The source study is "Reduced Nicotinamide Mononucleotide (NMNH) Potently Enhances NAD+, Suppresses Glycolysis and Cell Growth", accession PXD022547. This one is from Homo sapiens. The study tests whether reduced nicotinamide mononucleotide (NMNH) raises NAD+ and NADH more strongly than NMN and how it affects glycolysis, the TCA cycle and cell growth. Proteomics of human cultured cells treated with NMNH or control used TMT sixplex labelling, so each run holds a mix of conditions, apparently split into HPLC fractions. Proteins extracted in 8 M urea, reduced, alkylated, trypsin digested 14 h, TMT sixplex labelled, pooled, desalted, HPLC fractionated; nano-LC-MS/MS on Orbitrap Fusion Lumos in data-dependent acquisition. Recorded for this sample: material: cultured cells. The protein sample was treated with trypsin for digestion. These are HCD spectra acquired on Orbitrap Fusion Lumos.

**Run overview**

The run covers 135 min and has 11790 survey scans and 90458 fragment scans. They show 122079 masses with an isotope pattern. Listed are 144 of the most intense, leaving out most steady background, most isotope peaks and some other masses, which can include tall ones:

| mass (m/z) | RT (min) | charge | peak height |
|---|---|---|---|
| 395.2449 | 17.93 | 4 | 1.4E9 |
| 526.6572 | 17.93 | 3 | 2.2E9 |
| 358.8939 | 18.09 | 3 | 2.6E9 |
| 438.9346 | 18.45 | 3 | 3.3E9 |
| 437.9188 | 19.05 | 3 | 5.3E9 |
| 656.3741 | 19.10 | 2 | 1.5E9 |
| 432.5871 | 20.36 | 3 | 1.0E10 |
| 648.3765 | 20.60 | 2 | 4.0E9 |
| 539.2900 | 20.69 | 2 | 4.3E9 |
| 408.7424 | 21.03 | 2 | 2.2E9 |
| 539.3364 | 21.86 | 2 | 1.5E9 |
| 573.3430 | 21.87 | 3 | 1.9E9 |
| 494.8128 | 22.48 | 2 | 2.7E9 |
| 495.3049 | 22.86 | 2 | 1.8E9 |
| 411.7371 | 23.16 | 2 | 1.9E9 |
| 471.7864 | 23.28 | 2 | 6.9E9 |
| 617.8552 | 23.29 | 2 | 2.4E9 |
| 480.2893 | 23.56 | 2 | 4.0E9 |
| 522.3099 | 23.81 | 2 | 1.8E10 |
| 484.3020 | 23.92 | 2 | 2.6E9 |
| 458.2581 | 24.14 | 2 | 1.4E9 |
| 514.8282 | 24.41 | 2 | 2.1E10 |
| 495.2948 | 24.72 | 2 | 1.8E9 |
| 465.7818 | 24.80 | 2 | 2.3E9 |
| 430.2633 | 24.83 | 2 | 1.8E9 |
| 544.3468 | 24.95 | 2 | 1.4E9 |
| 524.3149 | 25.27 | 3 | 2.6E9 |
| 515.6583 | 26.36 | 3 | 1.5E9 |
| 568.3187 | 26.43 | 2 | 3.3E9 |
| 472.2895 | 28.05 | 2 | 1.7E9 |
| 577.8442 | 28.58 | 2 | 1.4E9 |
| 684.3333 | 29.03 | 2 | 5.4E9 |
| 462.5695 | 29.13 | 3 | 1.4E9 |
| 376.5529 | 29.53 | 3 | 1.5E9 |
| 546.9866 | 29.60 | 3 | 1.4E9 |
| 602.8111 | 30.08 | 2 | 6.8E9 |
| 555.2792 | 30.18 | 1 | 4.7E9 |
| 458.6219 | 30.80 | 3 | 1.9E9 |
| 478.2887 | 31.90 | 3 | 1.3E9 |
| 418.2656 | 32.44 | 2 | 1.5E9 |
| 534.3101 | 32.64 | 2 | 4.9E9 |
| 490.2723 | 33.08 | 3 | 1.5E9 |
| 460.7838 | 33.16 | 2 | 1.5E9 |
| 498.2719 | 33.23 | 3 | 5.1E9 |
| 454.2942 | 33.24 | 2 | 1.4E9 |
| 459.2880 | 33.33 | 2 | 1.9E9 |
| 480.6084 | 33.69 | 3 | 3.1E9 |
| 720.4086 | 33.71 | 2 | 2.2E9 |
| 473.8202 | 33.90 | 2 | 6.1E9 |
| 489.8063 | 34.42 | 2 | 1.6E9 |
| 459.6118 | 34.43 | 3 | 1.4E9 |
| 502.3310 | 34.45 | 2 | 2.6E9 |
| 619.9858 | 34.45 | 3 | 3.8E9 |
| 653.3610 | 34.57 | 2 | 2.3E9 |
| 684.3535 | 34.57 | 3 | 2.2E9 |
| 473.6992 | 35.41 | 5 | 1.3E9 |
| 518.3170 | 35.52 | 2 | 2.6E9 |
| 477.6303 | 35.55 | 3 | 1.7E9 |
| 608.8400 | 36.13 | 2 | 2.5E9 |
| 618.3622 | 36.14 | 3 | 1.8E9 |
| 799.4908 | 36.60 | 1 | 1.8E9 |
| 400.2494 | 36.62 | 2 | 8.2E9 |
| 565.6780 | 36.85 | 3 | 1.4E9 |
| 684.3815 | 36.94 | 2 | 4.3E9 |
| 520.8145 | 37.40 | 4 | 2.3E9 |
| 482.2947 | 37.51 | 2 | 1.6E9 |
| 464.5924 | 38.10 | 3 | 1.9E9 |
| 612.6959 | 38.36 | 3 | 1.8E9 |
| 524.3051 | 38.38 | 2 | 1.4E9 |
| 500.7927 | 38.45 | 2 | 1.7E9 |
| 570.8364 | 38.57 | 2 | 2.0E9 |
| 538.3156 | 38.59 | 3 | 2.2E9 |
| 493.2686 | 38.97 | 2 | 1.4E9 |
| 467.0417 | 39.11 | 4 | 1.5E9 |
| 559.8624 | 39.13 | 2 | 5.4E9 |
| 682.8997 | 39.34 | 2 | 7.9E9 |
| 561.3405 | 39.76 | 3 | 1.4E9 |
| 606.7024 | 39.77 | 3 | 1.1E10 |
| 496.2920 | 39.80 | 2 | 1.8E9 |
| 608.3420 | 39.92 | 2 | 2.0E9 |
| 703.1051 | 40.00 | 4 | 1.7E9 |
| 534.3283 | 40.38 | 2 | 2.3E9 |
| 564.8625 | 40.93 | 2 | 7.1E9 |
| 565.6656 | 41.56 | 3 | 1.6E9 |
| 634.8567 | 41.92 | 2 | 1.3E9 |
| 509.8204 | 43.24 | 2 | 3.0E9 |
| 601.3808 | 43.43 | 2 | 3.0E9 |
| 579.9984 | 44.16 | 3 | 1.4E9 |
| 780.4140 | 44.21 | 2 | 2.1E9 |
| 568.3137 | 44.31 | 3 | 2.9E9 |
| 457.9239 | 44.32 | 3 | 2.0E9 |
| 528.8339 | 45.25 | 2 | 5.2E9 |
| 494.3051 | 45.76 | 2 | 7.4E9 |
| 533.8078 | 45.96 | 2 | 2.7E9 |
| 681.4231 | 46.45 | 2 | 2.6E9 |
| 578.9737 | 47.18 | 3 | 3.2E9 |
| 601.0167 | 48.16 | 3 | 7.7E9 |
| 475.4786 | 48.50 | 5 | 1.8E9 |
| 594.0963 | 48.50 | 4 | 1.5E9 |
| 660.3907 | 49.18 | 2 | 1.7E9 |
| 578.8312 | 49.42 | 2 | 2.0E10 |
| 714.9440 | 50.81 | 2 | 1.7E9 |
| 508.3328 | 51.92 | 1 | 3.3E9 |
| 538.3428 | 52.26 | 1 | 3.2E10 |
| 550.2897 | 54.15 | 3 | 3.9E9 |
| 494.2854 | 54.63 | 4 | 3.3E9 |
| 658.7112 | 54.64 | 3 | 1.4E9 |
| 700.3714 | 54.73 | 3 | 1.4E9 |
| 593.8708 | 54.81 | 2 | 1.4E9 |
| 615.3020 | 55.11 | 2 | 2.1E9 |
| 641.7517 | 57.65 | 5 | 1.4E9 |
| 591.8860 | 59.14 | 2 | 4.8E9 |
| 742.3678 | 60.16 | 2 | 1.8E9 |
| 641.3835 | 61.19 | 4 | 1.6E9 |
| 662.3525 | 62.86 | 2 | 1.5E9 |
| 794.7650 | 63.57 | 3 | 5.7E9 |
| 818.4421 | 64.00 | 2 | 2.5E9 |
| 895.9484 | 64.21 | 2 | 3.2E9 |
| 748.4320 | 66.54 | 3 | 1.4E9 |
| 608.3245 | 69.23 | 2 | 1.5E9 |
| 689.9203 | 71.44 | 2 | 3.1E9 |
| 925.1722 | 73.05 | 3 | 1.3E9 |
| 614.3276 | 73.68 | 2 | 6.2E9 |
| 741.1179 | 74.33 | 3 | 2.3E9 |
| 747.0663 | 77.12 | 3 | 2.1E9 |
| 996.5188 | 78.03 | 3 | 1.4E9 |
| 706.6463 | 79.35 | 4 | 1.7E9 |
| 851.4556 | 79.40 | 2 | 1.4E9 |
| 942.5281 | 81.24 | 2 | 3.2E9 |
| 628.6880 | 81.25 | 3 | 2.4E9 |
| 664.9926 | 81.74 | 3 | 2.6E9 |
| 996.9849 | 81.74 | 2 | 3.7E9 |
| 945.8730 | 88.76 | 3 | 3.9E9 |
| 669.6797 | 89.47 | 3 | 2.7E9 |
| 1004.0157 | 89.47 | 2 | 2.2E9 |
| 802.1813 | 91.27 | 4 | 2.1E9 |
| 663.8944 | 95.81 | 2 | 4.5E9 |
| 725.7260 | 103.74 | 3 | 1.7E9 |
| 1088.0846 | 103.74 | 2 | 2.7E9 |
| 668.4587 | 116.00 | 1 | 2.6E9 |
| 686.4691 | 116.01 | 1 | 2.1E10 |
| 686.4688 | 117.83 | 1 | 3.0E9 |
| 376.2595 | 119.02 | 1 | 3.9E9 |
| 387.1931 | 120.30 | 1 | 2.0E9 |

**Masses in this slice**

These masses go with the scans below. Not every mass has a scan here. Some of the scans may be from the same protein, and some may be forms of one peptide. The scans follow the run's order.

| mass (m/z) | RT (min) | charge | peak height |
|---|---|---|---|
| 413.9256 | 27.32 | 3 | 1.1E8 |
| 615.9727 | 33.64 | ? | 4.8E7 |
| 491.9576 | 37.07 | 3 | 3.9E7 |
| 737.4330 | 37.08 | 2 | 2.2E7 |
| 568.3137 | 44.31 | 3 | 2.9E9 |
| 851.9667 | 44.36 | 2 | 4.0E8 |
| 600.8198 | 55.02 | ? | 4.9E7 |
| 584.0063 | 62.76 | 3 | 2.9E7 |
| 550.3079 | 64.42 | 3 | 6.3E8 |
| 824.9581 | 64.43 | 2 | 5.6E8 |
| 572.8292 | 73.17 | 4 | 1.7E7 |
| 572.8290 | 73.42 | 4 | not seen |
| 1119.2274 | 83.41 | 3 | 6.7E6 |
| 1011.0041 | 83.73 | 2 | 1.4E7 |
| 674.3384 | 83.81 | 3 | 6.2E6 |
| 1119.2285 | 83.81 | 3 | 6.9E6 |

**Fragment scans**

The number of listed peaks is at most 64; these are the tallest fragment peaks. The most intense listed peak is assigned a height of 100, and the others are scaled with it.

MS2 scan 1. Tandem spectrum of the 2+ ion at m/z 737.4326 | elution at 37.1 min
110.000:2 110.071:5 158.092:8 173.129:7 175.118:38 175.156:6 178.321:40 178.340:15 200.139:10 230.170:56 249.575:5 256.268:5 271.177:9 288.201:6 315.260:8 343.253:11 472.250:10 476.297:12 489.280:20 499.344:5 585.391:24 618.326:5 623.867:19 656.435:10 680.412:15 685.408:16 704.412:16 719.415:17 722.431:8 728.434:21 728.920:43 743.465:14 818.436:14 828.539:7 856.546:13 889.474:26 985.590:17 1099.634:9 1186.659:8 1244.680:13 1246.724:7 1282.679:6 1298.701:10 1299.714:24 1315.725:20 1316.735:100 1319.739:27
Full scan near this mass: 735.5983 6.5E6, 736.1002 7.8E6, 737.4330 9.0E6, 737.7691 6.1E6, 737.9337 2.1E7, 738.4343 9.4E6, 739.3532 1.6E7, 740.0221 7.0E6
Call: NLK[+229.1629]ASLENSLR
Assignment confidence: very high, 99%
Close rivals: none found
Annotation:
| m/z | ion |
|---|---|
| 158.09 | y1-NH3 |
| 175.12 | y1 |
| 200.14 | a2 |
| 230.17 | cleaved tag |
| 271.18 | y2-NH3 |
| 288.20 | y2 |
| 472.25 | y4-NH3 |
| 489.28 | y4 |
| 585.39 | b3 |
| 618.33 | y5 |
| 623.87 | y9++ |
| 656.44 | b4 |
| 680.41 | y10++ |
| 728.43 | precursor-H2O++ |
| 728.92 | precursor-NH3++ |
| 743.47 | b5 |
| 818.44 | y7 |
| 856.55 | b6 |
| 889.47 | y8 |
| 985.59 | b7 |
| 1099.63 | b8 |
| 1186.66 | b9 |
| 1246.72 | y9 |

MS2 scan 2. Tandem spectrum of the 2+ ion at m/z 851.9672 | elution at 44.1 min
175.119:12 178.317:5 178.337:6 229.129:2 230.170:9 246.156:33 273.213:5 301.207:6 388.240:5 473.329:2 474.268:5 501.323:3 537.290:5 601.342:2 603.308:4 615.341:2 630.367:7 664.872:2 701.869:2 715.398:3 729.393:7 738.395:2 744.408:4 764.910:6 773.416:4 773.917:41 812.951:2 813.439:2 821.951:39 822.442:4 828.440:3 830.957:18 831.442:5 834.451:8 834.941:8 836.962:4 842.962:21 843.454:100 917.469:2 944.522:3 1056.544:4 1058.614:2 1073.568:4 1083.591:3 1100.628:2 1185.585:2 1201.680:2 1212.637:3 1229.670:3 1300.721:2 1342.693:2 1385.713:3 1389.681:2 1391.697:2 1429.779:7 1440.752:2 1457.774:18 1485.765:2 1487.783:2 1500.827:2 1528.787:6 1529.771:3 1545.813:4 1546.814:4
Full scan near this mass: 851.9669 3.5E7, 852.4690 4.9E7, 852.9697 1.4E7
Call: [+229.1629]-ASLENSLREVEAR
Assignment confidence: very high, 99%
Close rivals: none found
Annotation:
| m/z | ion |
|---|---|
| 175.12 | y1 |
| 229.13 | y2-NH3 |
| 230.17 | cleaved tag |
| 246.16 | y2 |
| 273.21 | a1 |
| 301.21 | b1 |
| 388.24 | b2 |
| 473.33 | a3 |
| 474.27 | y4 |
| 501.32 | b3 |
| 537.29 | y9++ |
| 603.31 | y5 |
| 615.34 | b9++ |
| 630.37 | b4 |
| 664.87 | b10++ |
| 701.87 | y12++ |
| 729.39 | b11++ |
| 744.41 | b5 |
| 764.91 | b12++ |
| 813.44 | b6-H2O |
| 831.44 | b6 |
| 842.96 | precursor-H2O++ |
| 843.45 | precursor-NH3++ |
| 944.52 | b7 |
| 1056.54 | y9-NH3 |
| 1073.57 | y9 |
| 1083.59 | b8-NH3 |
| 1100.63 | b8 |
| 1185.59 | y10-NH3 |
| 1201.68 | a9 |
| 1212.64 | b9-NH3 |
| 1229.67 | b9 |
| 1385.71 | y12-NH3 |
| 1429.78 | a11 |
| 1440.75 | b11-NH3 |
| 1457.77 | b11 |

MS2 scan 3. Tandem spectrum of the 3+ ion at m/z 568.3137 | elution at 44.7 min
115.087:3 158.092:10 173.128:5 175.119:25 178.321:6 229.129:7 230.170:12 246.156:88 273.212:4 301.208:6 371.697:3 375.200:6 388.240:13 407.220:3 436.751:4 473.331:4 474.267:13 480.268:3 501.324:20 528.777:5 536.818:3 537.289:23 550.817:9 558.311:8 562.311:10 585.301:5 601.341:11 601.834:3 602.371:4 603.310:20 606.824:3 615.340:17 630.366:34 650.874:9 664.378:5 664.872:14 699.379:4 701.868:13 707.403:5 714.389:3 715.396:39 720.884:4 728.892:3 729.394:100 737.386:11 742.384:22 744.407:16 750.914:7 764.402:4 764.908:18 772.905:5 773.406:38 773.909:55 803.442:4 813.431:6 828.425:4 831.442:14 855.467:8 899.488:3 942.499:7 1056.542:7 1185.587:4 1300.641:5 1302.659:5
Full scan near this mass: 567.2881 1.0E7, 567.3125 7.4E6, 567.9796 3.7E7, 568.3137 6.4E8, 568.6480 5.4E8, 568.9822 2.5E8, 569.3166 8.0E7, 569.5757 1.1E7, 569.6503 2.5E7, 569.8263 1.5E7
Same neutral mass as scan 2, at another charge. The peaks in common include scan 2's b11++, b12++, y1, y2, y4, y5, y9++ and y12++.
Call: [+229.1629]-ASLENSLREVEAR
Assignment confidence: very high, 99%
Close rivals: none found
Annotation:
| m/z | ion |
|---|---|
| 158.09 | y1-NH3 |
| 175.12 | y1 |
| 229.13 | y2-NH3 |
| 230.17 | cleaved tag |
| 246.16 | y2 |
| 273.21 | a1 |
| 301.21 | b1 |
| 371.70 | y6-NH3++ |
| 375.20 | y3 |
| 388.24 | b2 |
| 436.75 | y7++ |
| 473.33 | a3 |
| 474.27 | y4 |
| 480.27 | y8++ |
| 501.32 | b3 |
| 528.78 | y9-NH3++ |
| 537.29 | y9++ |
| 550.82 | b8++ |
| 562.31 | precursor-H2O+++ |
| 585.30 | y5-H2O |
| 602.37 | a4 |
| 603.31 | y5 |
| 606.82 | b9-NH3++ |
| 615.34 | b9++ |
| 630.37 | b4 |
| 664.87 | b10++ |
| 701.87 | y12++ |
| 720.88 | b11-NH3++ |
| 729.39 | b11++ |
| 742.38 | y6-NH3 |
| 744.41 | b5 |
| 764.91 | b12++ |
| 803.44 | a6 |
| 813.43 | b6-H2O |
| 831.44 | b6 |
| 855.47 | y7-NH3 |
| 942.50 | y8-NH3 |
| 1056.54 | y9-NH3 |
| 1185.59 | y10-NH3 |

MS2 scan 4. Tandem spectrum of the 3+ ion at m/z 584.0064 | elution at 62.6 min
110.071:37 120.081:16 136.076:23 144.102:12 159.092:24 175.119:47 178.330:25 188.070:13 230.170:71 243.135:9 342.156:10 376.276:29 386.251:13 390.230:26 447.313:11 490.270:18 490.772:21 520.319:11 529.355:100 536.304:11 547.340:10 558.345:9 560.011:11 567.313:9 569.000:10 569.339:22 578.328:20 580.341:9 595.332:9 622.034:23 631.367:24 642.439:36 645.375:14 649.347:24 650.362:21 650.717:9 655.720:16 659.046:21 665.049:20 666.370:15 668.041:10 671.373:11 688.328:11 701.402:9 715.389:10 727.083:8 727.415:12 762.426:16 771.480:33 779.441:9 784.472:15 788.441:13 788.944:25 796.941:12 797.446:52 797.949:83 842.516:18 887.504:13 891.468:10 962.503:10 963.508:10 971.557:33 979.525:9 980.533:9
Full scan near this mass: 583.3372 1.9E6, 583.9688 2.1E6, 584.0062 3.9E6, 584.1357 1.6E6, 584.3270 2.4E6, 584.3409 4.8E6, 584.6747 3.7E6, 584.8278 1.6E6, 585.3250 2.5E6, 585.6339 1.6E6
Call: [+229.1629]-VK[+72.0211]LEAEIATYRR
Assignment confidence: moderate, 75%
Close rivals: none found
Annotation:
| m/z | ion |
|---|---|
| 136.08 | immonium Y |
| 175.12 | y1 |
| 230.17 | cleaved tag |
| 386.25 | b4++ |
| 390.23 | y6++ |
| 490.27 | y8++ |
| 490.77 | y8++ isotope |
| 529.36 | b2 |
| 569.34 | b8-H2O++ |
| 578.33 | precursor-NH3+++ |
| 595.33 | y4 |
| 642.44 | b3 |
| 649.35 | y5-NH3 |
| 666.37 | y5 |
| 701.40 | b10-H2O++ |
| 762.43 | y6-NH3 |
| 771.48 | b4 |
| 779.44 | y6 |
| 788.44 | b11++ |
| 788.94 | b11++ isotope |
| 842.52 | b5 |
| 891.47 | y7-NH3 |
| 962.50 | y8-NH3 |
| 963.51 | y8-NH3 isotope |
| 971.56 | b6 |
| 979.53 | y8 |
| 980.53 | y8 isotope |

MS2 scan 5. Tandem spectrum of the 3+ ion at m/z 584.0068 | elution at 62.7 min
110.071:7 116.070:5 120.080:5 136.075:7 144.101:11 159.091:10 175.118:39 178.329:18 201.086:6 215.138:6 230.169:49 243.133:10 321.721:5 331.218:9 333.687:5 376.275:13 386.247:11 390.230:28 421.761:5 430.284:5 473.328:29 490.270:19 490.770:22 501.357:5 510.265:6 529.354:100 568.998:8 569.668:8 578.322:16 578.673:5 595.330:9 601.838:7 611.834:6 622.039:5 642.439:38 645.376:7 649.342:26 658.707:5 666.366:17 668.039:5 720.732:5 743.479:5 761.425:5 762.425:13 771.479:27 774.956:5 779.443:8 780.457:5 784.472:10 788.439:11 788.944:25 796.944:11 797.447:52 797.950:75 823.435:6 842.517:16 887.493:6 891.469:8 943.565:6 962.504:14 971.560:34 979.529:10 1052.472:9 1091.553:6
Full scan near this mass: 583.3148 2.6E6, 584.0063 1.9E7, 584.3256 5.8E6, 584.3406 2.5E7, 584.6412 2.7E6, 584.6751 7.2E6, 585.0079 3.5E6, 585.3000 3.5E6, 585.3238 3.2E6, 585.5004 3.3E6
Call: [+229.1629]-VK[+72.0211]LEAEIATYRR
Assignment confidence: moderate, 75%
Close rivals: none found
Annotation:
| m/z | ion |
|---|---|
| 136.08 | immonium Y |
| 175.12 | y1 |
| 201.09 | internal EA |
| 215.14 | internal LE-CO |
| 230.17 | cleaved tag |
| 243.13 | internal LE |
| 321.72 | b3++ |
| 331.22 | y2 |
| 333.69 | y5++ |
| 386.25 | b4++ |
| 390.23 | y6++ |
| 421.76 | b5++ |
| 490.27 | y8++ |
| 490.77 | y8++ isotope |
| 501.36 | a2 |
| 529.35 | b2 |
| 595.33 | y4 |
| 642.44 | b3 |
| 649.34 | y5-NH3 |
| 666.37 | y5 |
| 762.43 | y6-NH3 |
| 771.48 | b4 |
| 779.44 | y6 |
| 842.52 | b5 |
| 891.47 | y7-NH3 |
| 943.57 | a6 |
| 962.50 | y8-NH3 |
| 971.56 | b6 |
| 979.53 | y8 |
| 1091.55 | y9-NH3 |

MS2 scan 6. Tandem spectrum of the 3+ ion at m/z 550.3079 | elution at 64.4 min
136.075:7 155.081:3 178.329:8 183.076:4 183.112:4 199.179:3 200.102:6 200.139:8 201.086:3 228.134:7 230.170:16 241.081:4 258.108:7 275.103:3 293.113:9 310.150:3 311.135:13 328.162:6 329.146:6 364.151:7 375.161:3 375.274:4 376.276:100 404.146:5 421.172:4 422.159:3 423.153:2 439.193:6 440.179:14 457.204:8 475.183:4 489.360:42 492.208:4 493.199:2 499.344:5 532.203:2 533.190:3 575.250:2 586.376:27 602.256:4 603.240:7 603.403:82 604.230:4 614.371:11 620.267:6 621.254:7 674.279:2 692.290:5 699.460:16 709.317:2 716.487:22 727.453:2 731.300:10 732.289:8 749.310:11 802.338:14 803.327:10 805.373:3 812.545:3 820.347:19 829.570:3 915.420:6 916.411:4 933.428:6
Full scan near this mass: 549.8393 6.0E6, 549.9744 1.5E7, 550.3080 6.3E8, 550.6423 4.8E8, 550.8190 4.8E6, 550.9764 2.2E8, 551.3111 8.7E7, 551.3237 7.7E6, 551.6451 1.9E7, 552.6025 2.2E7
Call: QAQEYEALLNIK[+229.1629]
Assignment confidence: very high, 99%
Close rivals: none found
Annotation:
| m/z | ion |
|---|---|
| 136.08 | immonium Y |
| 183.08 | b2-NH3 |
| 200.10 | b2 |
| 200.14 | internal LN-CO |
| 201.09 | internal EA |
| 228.13 | internal LN |
| 230.17 | cleaved tag |
| 258.11 | internal QE |
| 275.10 | internal EY-H2O |
| 293.11 | internal EY |
| 310.15 | b3-H2O |
| 311.14 | b3-NH3 |
| 328.16 | b3 |
| 329.15 | internal AQE |
| 364.15 | internal YEA |
| 376.28 | y1 |
| 421.17 | internal QEY |
| 439.19 | b4-H2O |
| 440.18 | b4-NH3 |
| 457.20 | b4 |
| 489.36 | y2 |
| 492.21 | internal AQEY |
| 586.38 | y3-NH3 |
| 602.26 | b5-H2O |
| 603.24 | b5-NH3 |
| 603.40 | y3 |
| 620.27 | b5 |
| 699.46 | y4-NH3 |
| 716.49 | y4 |
| 731.30 | b6-H2O |
| 732.29 | b6-NH3 |
| 749.31 | b6 |
| 802.34 | b7-H2O |
| 803.33 | b7-NH3 |
| 812.55 | y5-NH3 |
| 820.35 | b7 |
| 829.57 | y5 |
| 915.42 | b8-H2O |
| 916.41 | b8-NH3 |
| 933.43 | b8 |

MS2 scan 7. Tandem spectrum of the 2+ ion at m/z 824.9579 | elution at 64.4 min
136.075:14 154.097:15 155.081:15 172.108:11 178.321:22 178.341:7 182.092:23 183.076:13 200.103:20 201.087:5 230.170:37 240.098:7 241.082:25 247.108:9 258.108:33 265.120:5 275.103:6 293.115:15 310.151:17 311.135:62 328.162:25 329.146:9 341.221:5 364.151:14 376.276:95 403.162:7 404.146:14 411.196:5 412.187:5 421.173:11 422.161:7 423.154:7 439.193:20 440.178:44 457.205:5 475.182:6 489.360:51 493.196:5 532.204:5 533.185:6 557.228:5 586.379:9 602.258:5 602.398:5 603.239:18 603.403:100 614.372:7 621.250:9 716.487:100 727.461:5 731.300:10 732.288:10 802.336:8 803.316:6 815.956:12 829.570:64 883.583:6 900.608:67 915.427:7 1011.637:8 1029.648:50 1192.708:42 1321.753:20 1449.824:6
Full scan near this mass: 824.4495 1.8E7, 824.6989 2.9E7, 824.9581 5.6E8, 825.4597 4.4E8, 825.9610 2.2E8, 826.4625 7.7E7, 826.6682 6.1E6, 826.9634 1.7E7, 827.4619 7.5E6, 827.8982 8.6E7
The same neutral mass as scan 6, in a different charge state and at about the same time. Shared peaks include that scan's b2, b3, b4, y1, y2, y3, y4 and y5.
Call: QAQEYEALLNIK[+229.1629]
Assignment confidence: very high, 99%
Close rivals: none found
Annotation:
| m/z | ion |
|---|---|
| 136.08 | immonium Y |
| 172.11 | a2 |
| 182.09 | b2-H2O |
| 183.08 | b2-NH3 |
| 200.10 | b2 |
| 201.09 | internal EA |
| 230.17 | cleaved tag |
| 240.10 | internal QE-H2O |
| 258.11 | internal QE |
| 265.12 | internal EY-CO |
| 275.10 | internal EY-H2O |
| 293.12 | internal EY |
| 310.15 | b3-H2O |
| 311.14 | b3-NH3 |
| 328.16 | b3 |
| 329.15 | internal AQE |
| 341.22 | internal LLN |
| 364.15 | internal YEA |
| 376.28 | y1 |
| 403.16 | internal QEY-H2O |
| 421.17 | internal QEY |
| 439.19 | b4-H2O |
| 440.18 | b4-NH3 |
| 457.21 | b4 |
| 489.36 | y2 |
| 493.20 | internal EYEA |
| 586.38 | y3-NH3 |
| 602.26 | b5-H2O |
| 603.24 | b5-NH3 |
| 603.40 | y3 |
| 716.49 | y4 |
| 731.30 | b6-H2O |
| 732.29 | b6-NH3 |
| 802.34 | b7-H2O |
| 803.32 | b7-NH3 |
| 815.96 | precursor-H2O++ |
| 829.57 | y5 |
| 883.58 | y6-NH3 |
| 900.61 | y6 |
| 915.43 | b8-H2O |
| 1011.64 | y7-H2O |
| 1029.65 | y7 |
| 1192.71 | y8 |
| 1321.75 | y9 |
| 1449.82 | y10 |

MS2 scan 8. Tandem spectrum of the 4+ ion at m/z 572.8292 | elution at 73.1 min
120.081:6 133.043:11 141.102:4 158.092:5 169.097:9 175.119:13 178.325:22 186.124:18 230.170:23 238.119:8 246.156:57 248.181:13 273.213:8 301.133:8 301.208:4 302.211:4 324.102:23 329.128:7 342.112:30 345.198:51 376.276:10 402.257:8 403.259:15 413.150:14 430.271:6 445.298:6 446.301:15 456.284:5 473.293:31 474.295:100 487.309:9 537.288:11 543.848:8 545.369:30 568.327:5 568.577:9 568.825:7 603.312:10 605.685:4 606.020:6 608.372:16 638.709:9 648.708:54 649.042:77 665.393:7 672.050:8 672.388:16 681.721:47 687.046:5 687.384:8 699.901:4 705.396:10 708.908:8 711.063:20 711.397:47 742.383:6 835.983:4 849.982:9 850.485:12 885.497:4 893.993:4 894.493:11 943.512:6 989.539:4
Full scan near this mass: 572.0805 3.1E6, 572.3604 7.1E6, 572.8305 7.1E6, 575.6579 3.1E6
Against scan 2, the neutral mass is about 585.37 Da heavier. The peaks in common include that scan's y1, y2, y5 and y9++.
Call: [+229.1629]-N[+0.9840]LK[+229.1629]ASLENSLREVEAR
Assignment confidence: very high, 98%
Close rivals: none found
Annotation:
| m/z | ion |
|---|---|
| 158.09 | y1-NH3 |
| 175.12 | y1 |
| 230.17 | cleaved tag |
| 246.16 | y2 |
| 345.20 | b1 |
| 487.31 | b5++ |
| 537.29 | y9++ |
| 543.85 | b6++ |
| 568.33 | precursor-H2O++++ |
| 568.58 | precursor-NH3++++ |
| 568.83 | precursor-NH3++++ isotope |
| 603.31 | y5 |
| 605.69 | b12+++ |
| 606.02 | b12+++ isotope |
| 608.37 | b7++ |
| 638.71 | b13+++ |
| 648.71 | y15+++ |
| 649.04 | y15+++ isotope |
| 665.39 | b8++ |
| 681.72 | b14+++ |
| 699.90 | b9-H2O++ |
| 705.40 | b15+++ |
| 708.91 | b9++ |
| 742.38 | y6-NH3 |

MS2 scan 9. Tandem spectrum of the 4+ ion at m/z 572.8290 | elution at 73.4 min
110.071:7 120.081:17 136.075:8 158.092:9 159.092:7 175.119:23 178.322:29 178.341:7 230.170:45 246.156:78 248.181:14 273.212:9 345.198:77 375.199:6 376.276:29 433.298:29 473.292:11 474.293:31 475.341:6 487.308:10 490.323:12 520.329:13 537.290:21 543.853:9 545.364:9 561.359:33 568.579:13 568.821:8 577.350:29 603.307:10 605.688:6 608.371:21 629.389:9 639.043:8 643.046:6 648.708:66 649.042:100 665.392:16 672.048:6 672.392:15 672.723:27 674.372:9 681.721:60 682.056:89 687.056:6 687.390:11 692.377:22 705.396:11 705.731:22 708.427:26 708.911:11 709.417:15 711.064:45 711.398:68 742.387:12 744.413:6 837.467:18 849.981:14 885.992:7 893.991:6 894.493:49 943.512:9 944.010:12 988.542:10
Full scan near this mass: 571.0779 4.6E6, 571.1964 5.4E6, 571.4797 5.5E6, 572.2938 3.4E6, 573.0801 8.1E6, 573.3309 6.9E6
The same precursor as scan 8 and at about the same time. Recurring here: that scan's b12+++, b14+++, b15+++, y1, y2, y5, y9++ and y15+++.
Call: [+229.1629]-N[+0.9840]LK[+229.1629]ASLENSLREVEAR
Assignment confidence: very high, 99%
Close rivals: none found
Annotation:
| m/z | ion |
|---|---|
| 158.09 | y1-NH3 |
| 175.12 | y1 |
| 230.17 | cleaved tag |
| 246.16 | y2 |
| 345.20 | b1 |
| 375.20 | y3 |
| 487.31 | b5++ |
| 537.29 | y9++ |
| 543.85 | b6++ |
| 568.58 | precursor-NH3++++ |
| 603.31 | y5 |
| 605.69 | b12+++ |
| 608.37 | b7++ |
| 648.71 | y15+++ |
| 649.04 | y15+++ isotope |
| 665.39 | b8++ |
| 681.72 | b14+++ |
| 682.06 | b14+++ isotope |
| 705.40 | b15+++ |
| 705.73 | b15+++ isotope |
| 708.91 | b9++ |
| 709.42 | b9++ isotope |
| 742.39 | y6-NH3 |

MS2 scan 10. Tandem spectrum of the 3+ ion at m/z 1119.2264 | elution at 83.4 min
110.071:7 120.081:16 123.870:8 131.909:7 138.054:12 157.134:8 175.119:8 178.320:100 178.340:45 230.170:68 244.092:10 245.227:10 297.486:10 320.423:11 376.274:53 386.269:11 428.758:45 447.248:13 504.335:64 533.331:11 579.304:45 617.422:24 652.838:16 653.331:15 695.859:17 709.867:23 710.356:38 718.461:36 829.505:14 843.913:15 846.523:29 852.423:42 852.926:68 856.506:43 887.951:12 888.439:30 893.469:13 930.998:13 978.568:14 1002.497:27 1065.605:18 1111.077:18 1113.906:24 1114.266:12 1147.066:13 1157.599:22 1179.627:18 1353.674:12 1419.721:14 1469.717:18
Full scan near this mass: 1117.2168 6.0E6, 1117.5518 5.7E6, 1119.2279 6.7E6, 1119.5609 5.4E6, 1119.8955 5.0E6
Call: [+229.1629]-RLLEDGEDFN[+0.9840]LGDALDSSNSMQTIQK[+229.1629]
Assignment confidence: moderate, 65%
Close rivals: [+229.1629]-RLLEDGEDFNLGDALDSSN[+0.9840]SMQTIQK[+229.1629] - very low, 25%
Annotation, taking the likeliest candidate:
| m/z | ion |
|---|---|
| 120.08 | immonium F |
| 230.17 | cleaved tag |
| 244.09 | internal GDA |
| 376.27 | y1 |
| 386.27 | b1 |
| 428.76 | b5++ |
| 504.34 | y2 |
| 579.30 | b8++ |
| 617.42 | y3 |
| 652.84 | b9++ |
| 710.36 | b10++ |
| 718.46 | y4 |
| 829.51 | y5-NH3 |
| 843.91 | b13-H2O++ |
| 846.52 | y5 |
| 852.93 | b13++ |
| 856.51 | b5 |
| 888.44 | b14++ |
| 1002.50 | b16++ |
| 1157.60 | b8 |
| 1419.72 | b10 |

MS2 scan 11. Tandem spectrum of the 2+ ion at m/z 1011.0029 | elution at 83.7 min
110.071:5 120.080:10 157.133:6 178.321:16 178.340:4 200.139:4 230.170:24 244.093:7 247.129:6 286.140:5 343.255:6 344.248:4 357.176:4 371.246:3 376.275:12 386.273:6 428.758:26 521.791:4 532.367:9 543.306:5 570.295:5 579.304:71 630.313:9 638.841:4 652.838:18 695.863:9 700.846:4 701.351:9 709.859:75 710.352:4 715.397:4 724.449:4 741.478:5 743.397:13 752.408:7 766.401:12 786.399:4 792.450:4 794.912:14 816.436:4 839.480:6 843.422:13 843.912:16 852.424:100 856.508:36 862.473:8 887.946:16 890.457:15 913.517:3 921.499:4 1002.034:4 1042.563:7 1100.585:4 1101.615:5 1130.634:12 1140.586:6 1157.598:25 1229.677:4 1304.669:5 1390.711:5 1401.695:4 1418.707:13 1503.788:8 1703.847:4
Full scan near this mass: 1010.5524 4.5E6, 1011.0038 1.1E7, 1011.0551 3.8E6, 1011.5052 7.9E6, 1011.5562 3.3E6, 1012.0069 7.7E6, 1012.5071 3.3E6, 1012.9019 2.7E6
Call: [+229.1629]-RLLEDGEDFNLGDALD
Assignment confidence: very high, 99%
Close rivals: none found
Annotation:
| m/z | ion |
|---|---|
| 120.08 | immonium F |
| 230.17 | cleaved tag |
| 244.09 | internal GDA |
| 247.13 | y2 |
| 286.14 | internal LGD |
| 357.18 | internal LGDA |
| 386.27 | b1 |
| 570.30 | b8-H2O++ |
| 579.30 | b8++ |
| 652.84 | b9++ |
| 701.35 | b10-NH3++ |
| 709.86 | b10++ |
| 724.45 | b4-NH3 |
| 741.48 | b4 |
| 766.40 | b11++ |
| 786.40 | b12-NH3++ |
| 794.91 | b12++ |
| 839.48 | b5-NH3 |
| 843.42 | b13-H2O++ |
| 843.91 | b13-NH3++ |
| 852.42 | b13++ |
| 856.51 | b5 |
| 887.95 | b14++ |
| 1042.56 | b7 |
| 1157.60 | b8 |
| 1304.67 | b9 |
| 1390.71 | a10 |
| 1401.70 | b10-NH3 |
| 1418.71 | b10 |
| 1703.85 | b13 |

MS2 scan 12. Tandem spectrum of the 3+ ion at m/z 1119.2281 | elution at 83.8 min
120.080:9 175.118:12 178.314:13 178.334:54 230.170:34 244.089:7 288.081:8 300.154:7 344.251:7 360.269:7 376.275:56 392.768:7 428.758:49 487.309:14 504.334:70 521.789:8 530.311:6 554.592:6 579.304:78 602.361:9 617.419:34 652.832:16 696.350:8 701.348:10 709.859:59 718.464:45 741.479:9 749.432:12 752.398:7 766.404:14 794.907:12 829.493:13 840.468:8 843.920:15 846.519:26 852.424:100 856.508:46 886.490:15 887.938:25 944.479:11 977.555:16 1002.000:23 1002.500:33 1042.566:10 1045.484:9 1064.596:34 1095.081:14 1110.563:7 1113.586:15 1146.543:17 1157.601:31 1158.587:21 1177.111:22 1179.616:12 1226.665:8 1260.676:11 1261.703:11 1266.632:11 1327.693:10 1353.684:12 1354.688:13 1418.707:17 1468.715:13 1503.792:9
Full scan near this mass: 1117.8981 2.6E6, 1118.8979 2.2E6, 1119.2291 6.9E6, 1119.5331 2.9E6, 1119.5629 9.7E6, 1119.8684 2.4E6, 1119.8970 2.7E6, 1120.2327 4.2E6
Compared with scan 11, the neutral mass is about 1334.67 Da heavier. The peaks in common include scan 11's b8++, b9++, b10, b10++, b11++, b12++, b13++ and b14++.
Call: [+229.1629]-RLLEDGEDFNLGDALDSSN[+0.9840]SMQTIQK[+229.1629]
Assignment confidence: very high, 99%
Close rivals: none found
Annotation:
| m/z | ion |
|---|---|
| 120.08 | immonium F |
| 230.17 | cleaved tag |
| 300.15 | internal DAL |
| 376.28 | y1 |
| 428.76 | b5++ |
| 487.31 | y2-NH3 |
| 504.33 | y2 |
| 521.79 | b7++ |
| 579.30 | b8++ |
| 617.42 | y3 |
| 652.83 | b9++ |
| 701.35 | b10-NH3++ |
| 709.86 | b10++ |
| 718.46 | y4 |
| 741.48 | b4 |
| 766.40 | b11++ |
| 794.91 | b12++ |
| 829.49 | y5-NH3 |
| 843.92 | b13-NH3++ |
| 846.52 | y5 |
| 852.42 | b13++ |
| 856.51 | b5 |
| 887.94 | b14++ |
| 944.48 | b15++ |
| 977.56 | y6 |
| 1002.00 | b16++ |
| 1002.50 | b16++ isotope |
| 1042.57 | b7 |
| 1064.60 | y7 |
| 1146.54 | b19++ |
| 1157.60 | b8 |
| 1179.62 | y8 |
| 1266.63 | y9 |
| 1353.68 | y10 |
| 1354.69 | y10 isotope |
| 1418.71 | b10 |
| 1468.72 | y11 |

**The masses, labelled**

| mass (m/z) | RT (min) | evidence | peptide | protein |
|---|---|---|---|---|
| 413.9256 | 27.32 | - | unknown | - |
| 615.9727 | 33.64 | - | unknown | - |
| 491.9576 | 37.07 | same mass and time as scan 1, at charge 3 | NLK[+229.1629]ASLENSLR | KRT18 (or a close relative) |
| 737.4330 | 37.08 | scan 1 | NLK[+229.1629]ASLENSLR | KRT18 (or a close relative) |
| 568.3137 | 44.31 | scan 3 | [+229.1629]-ASLENSLREVEAR | KRT18 (or a close relative) |
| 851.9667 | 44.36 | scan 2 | [+229.1629]-ASLENSLREVEAR | KRT18 (or a close relative) |
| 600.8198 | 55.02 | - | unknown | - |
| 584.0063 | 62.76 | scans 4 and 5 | [+229.1629]-VK[+72.0211]LEAEIATYRR (uncertain) | KRT18 (or a close relative), if the peptide is right |
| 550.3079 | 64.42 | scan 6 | QAQEYEALLNIK[+229.1629] | KRT18 (or a close relative) |
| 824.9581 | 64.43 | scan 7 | QAQEYEALLNIK[+229.1629] | KRT18 (or a close relative) |
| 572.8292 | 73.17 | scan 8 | [+229.1629]-N[+0.9840]LK[+229.1629]ASLENSLREVEAR | KRT18 (or a close relative) |
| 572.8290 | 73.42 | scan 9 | [+229.1629]-N[+0.9840]LK[+229.1629]ASLENSLREVEAR | KRT18 (or a close relative) |
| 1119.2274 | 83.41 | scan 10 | [+229.1629]-RLLEDGEDFN[+0.9840]LGDALDSSNSMQTIQK[+229.1629] (site uncertain) | KRT18 (or a close relative) |
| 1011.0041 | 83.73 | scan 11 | [+229.1629]-RLLEDGEDFNLGDALD | KRT18 (or a close relative) |
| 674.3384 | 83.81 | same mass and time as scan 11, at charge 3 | [+229.1629]-RLLEDGEDFNLGDALD | KRT18 (or a close relative) |
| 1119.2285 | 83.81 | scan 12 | [+229.1629]-RLLEDGEDFNLGDALDSSN[+0.9840]SMQTIQK[+229.1629] | KRT18 (or a close relative) |

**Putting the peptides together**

- Scans 1, 2, 3, 6, 7, 8, 9, 10, 11 and 12: 6 peptides of Keratin, type I cytoskeletal 18 (KRT18, P05783). These scans cover residues 315-330, 359-370 and 382-407 of its 430 residues. Scans 4 and 5 may belong here too.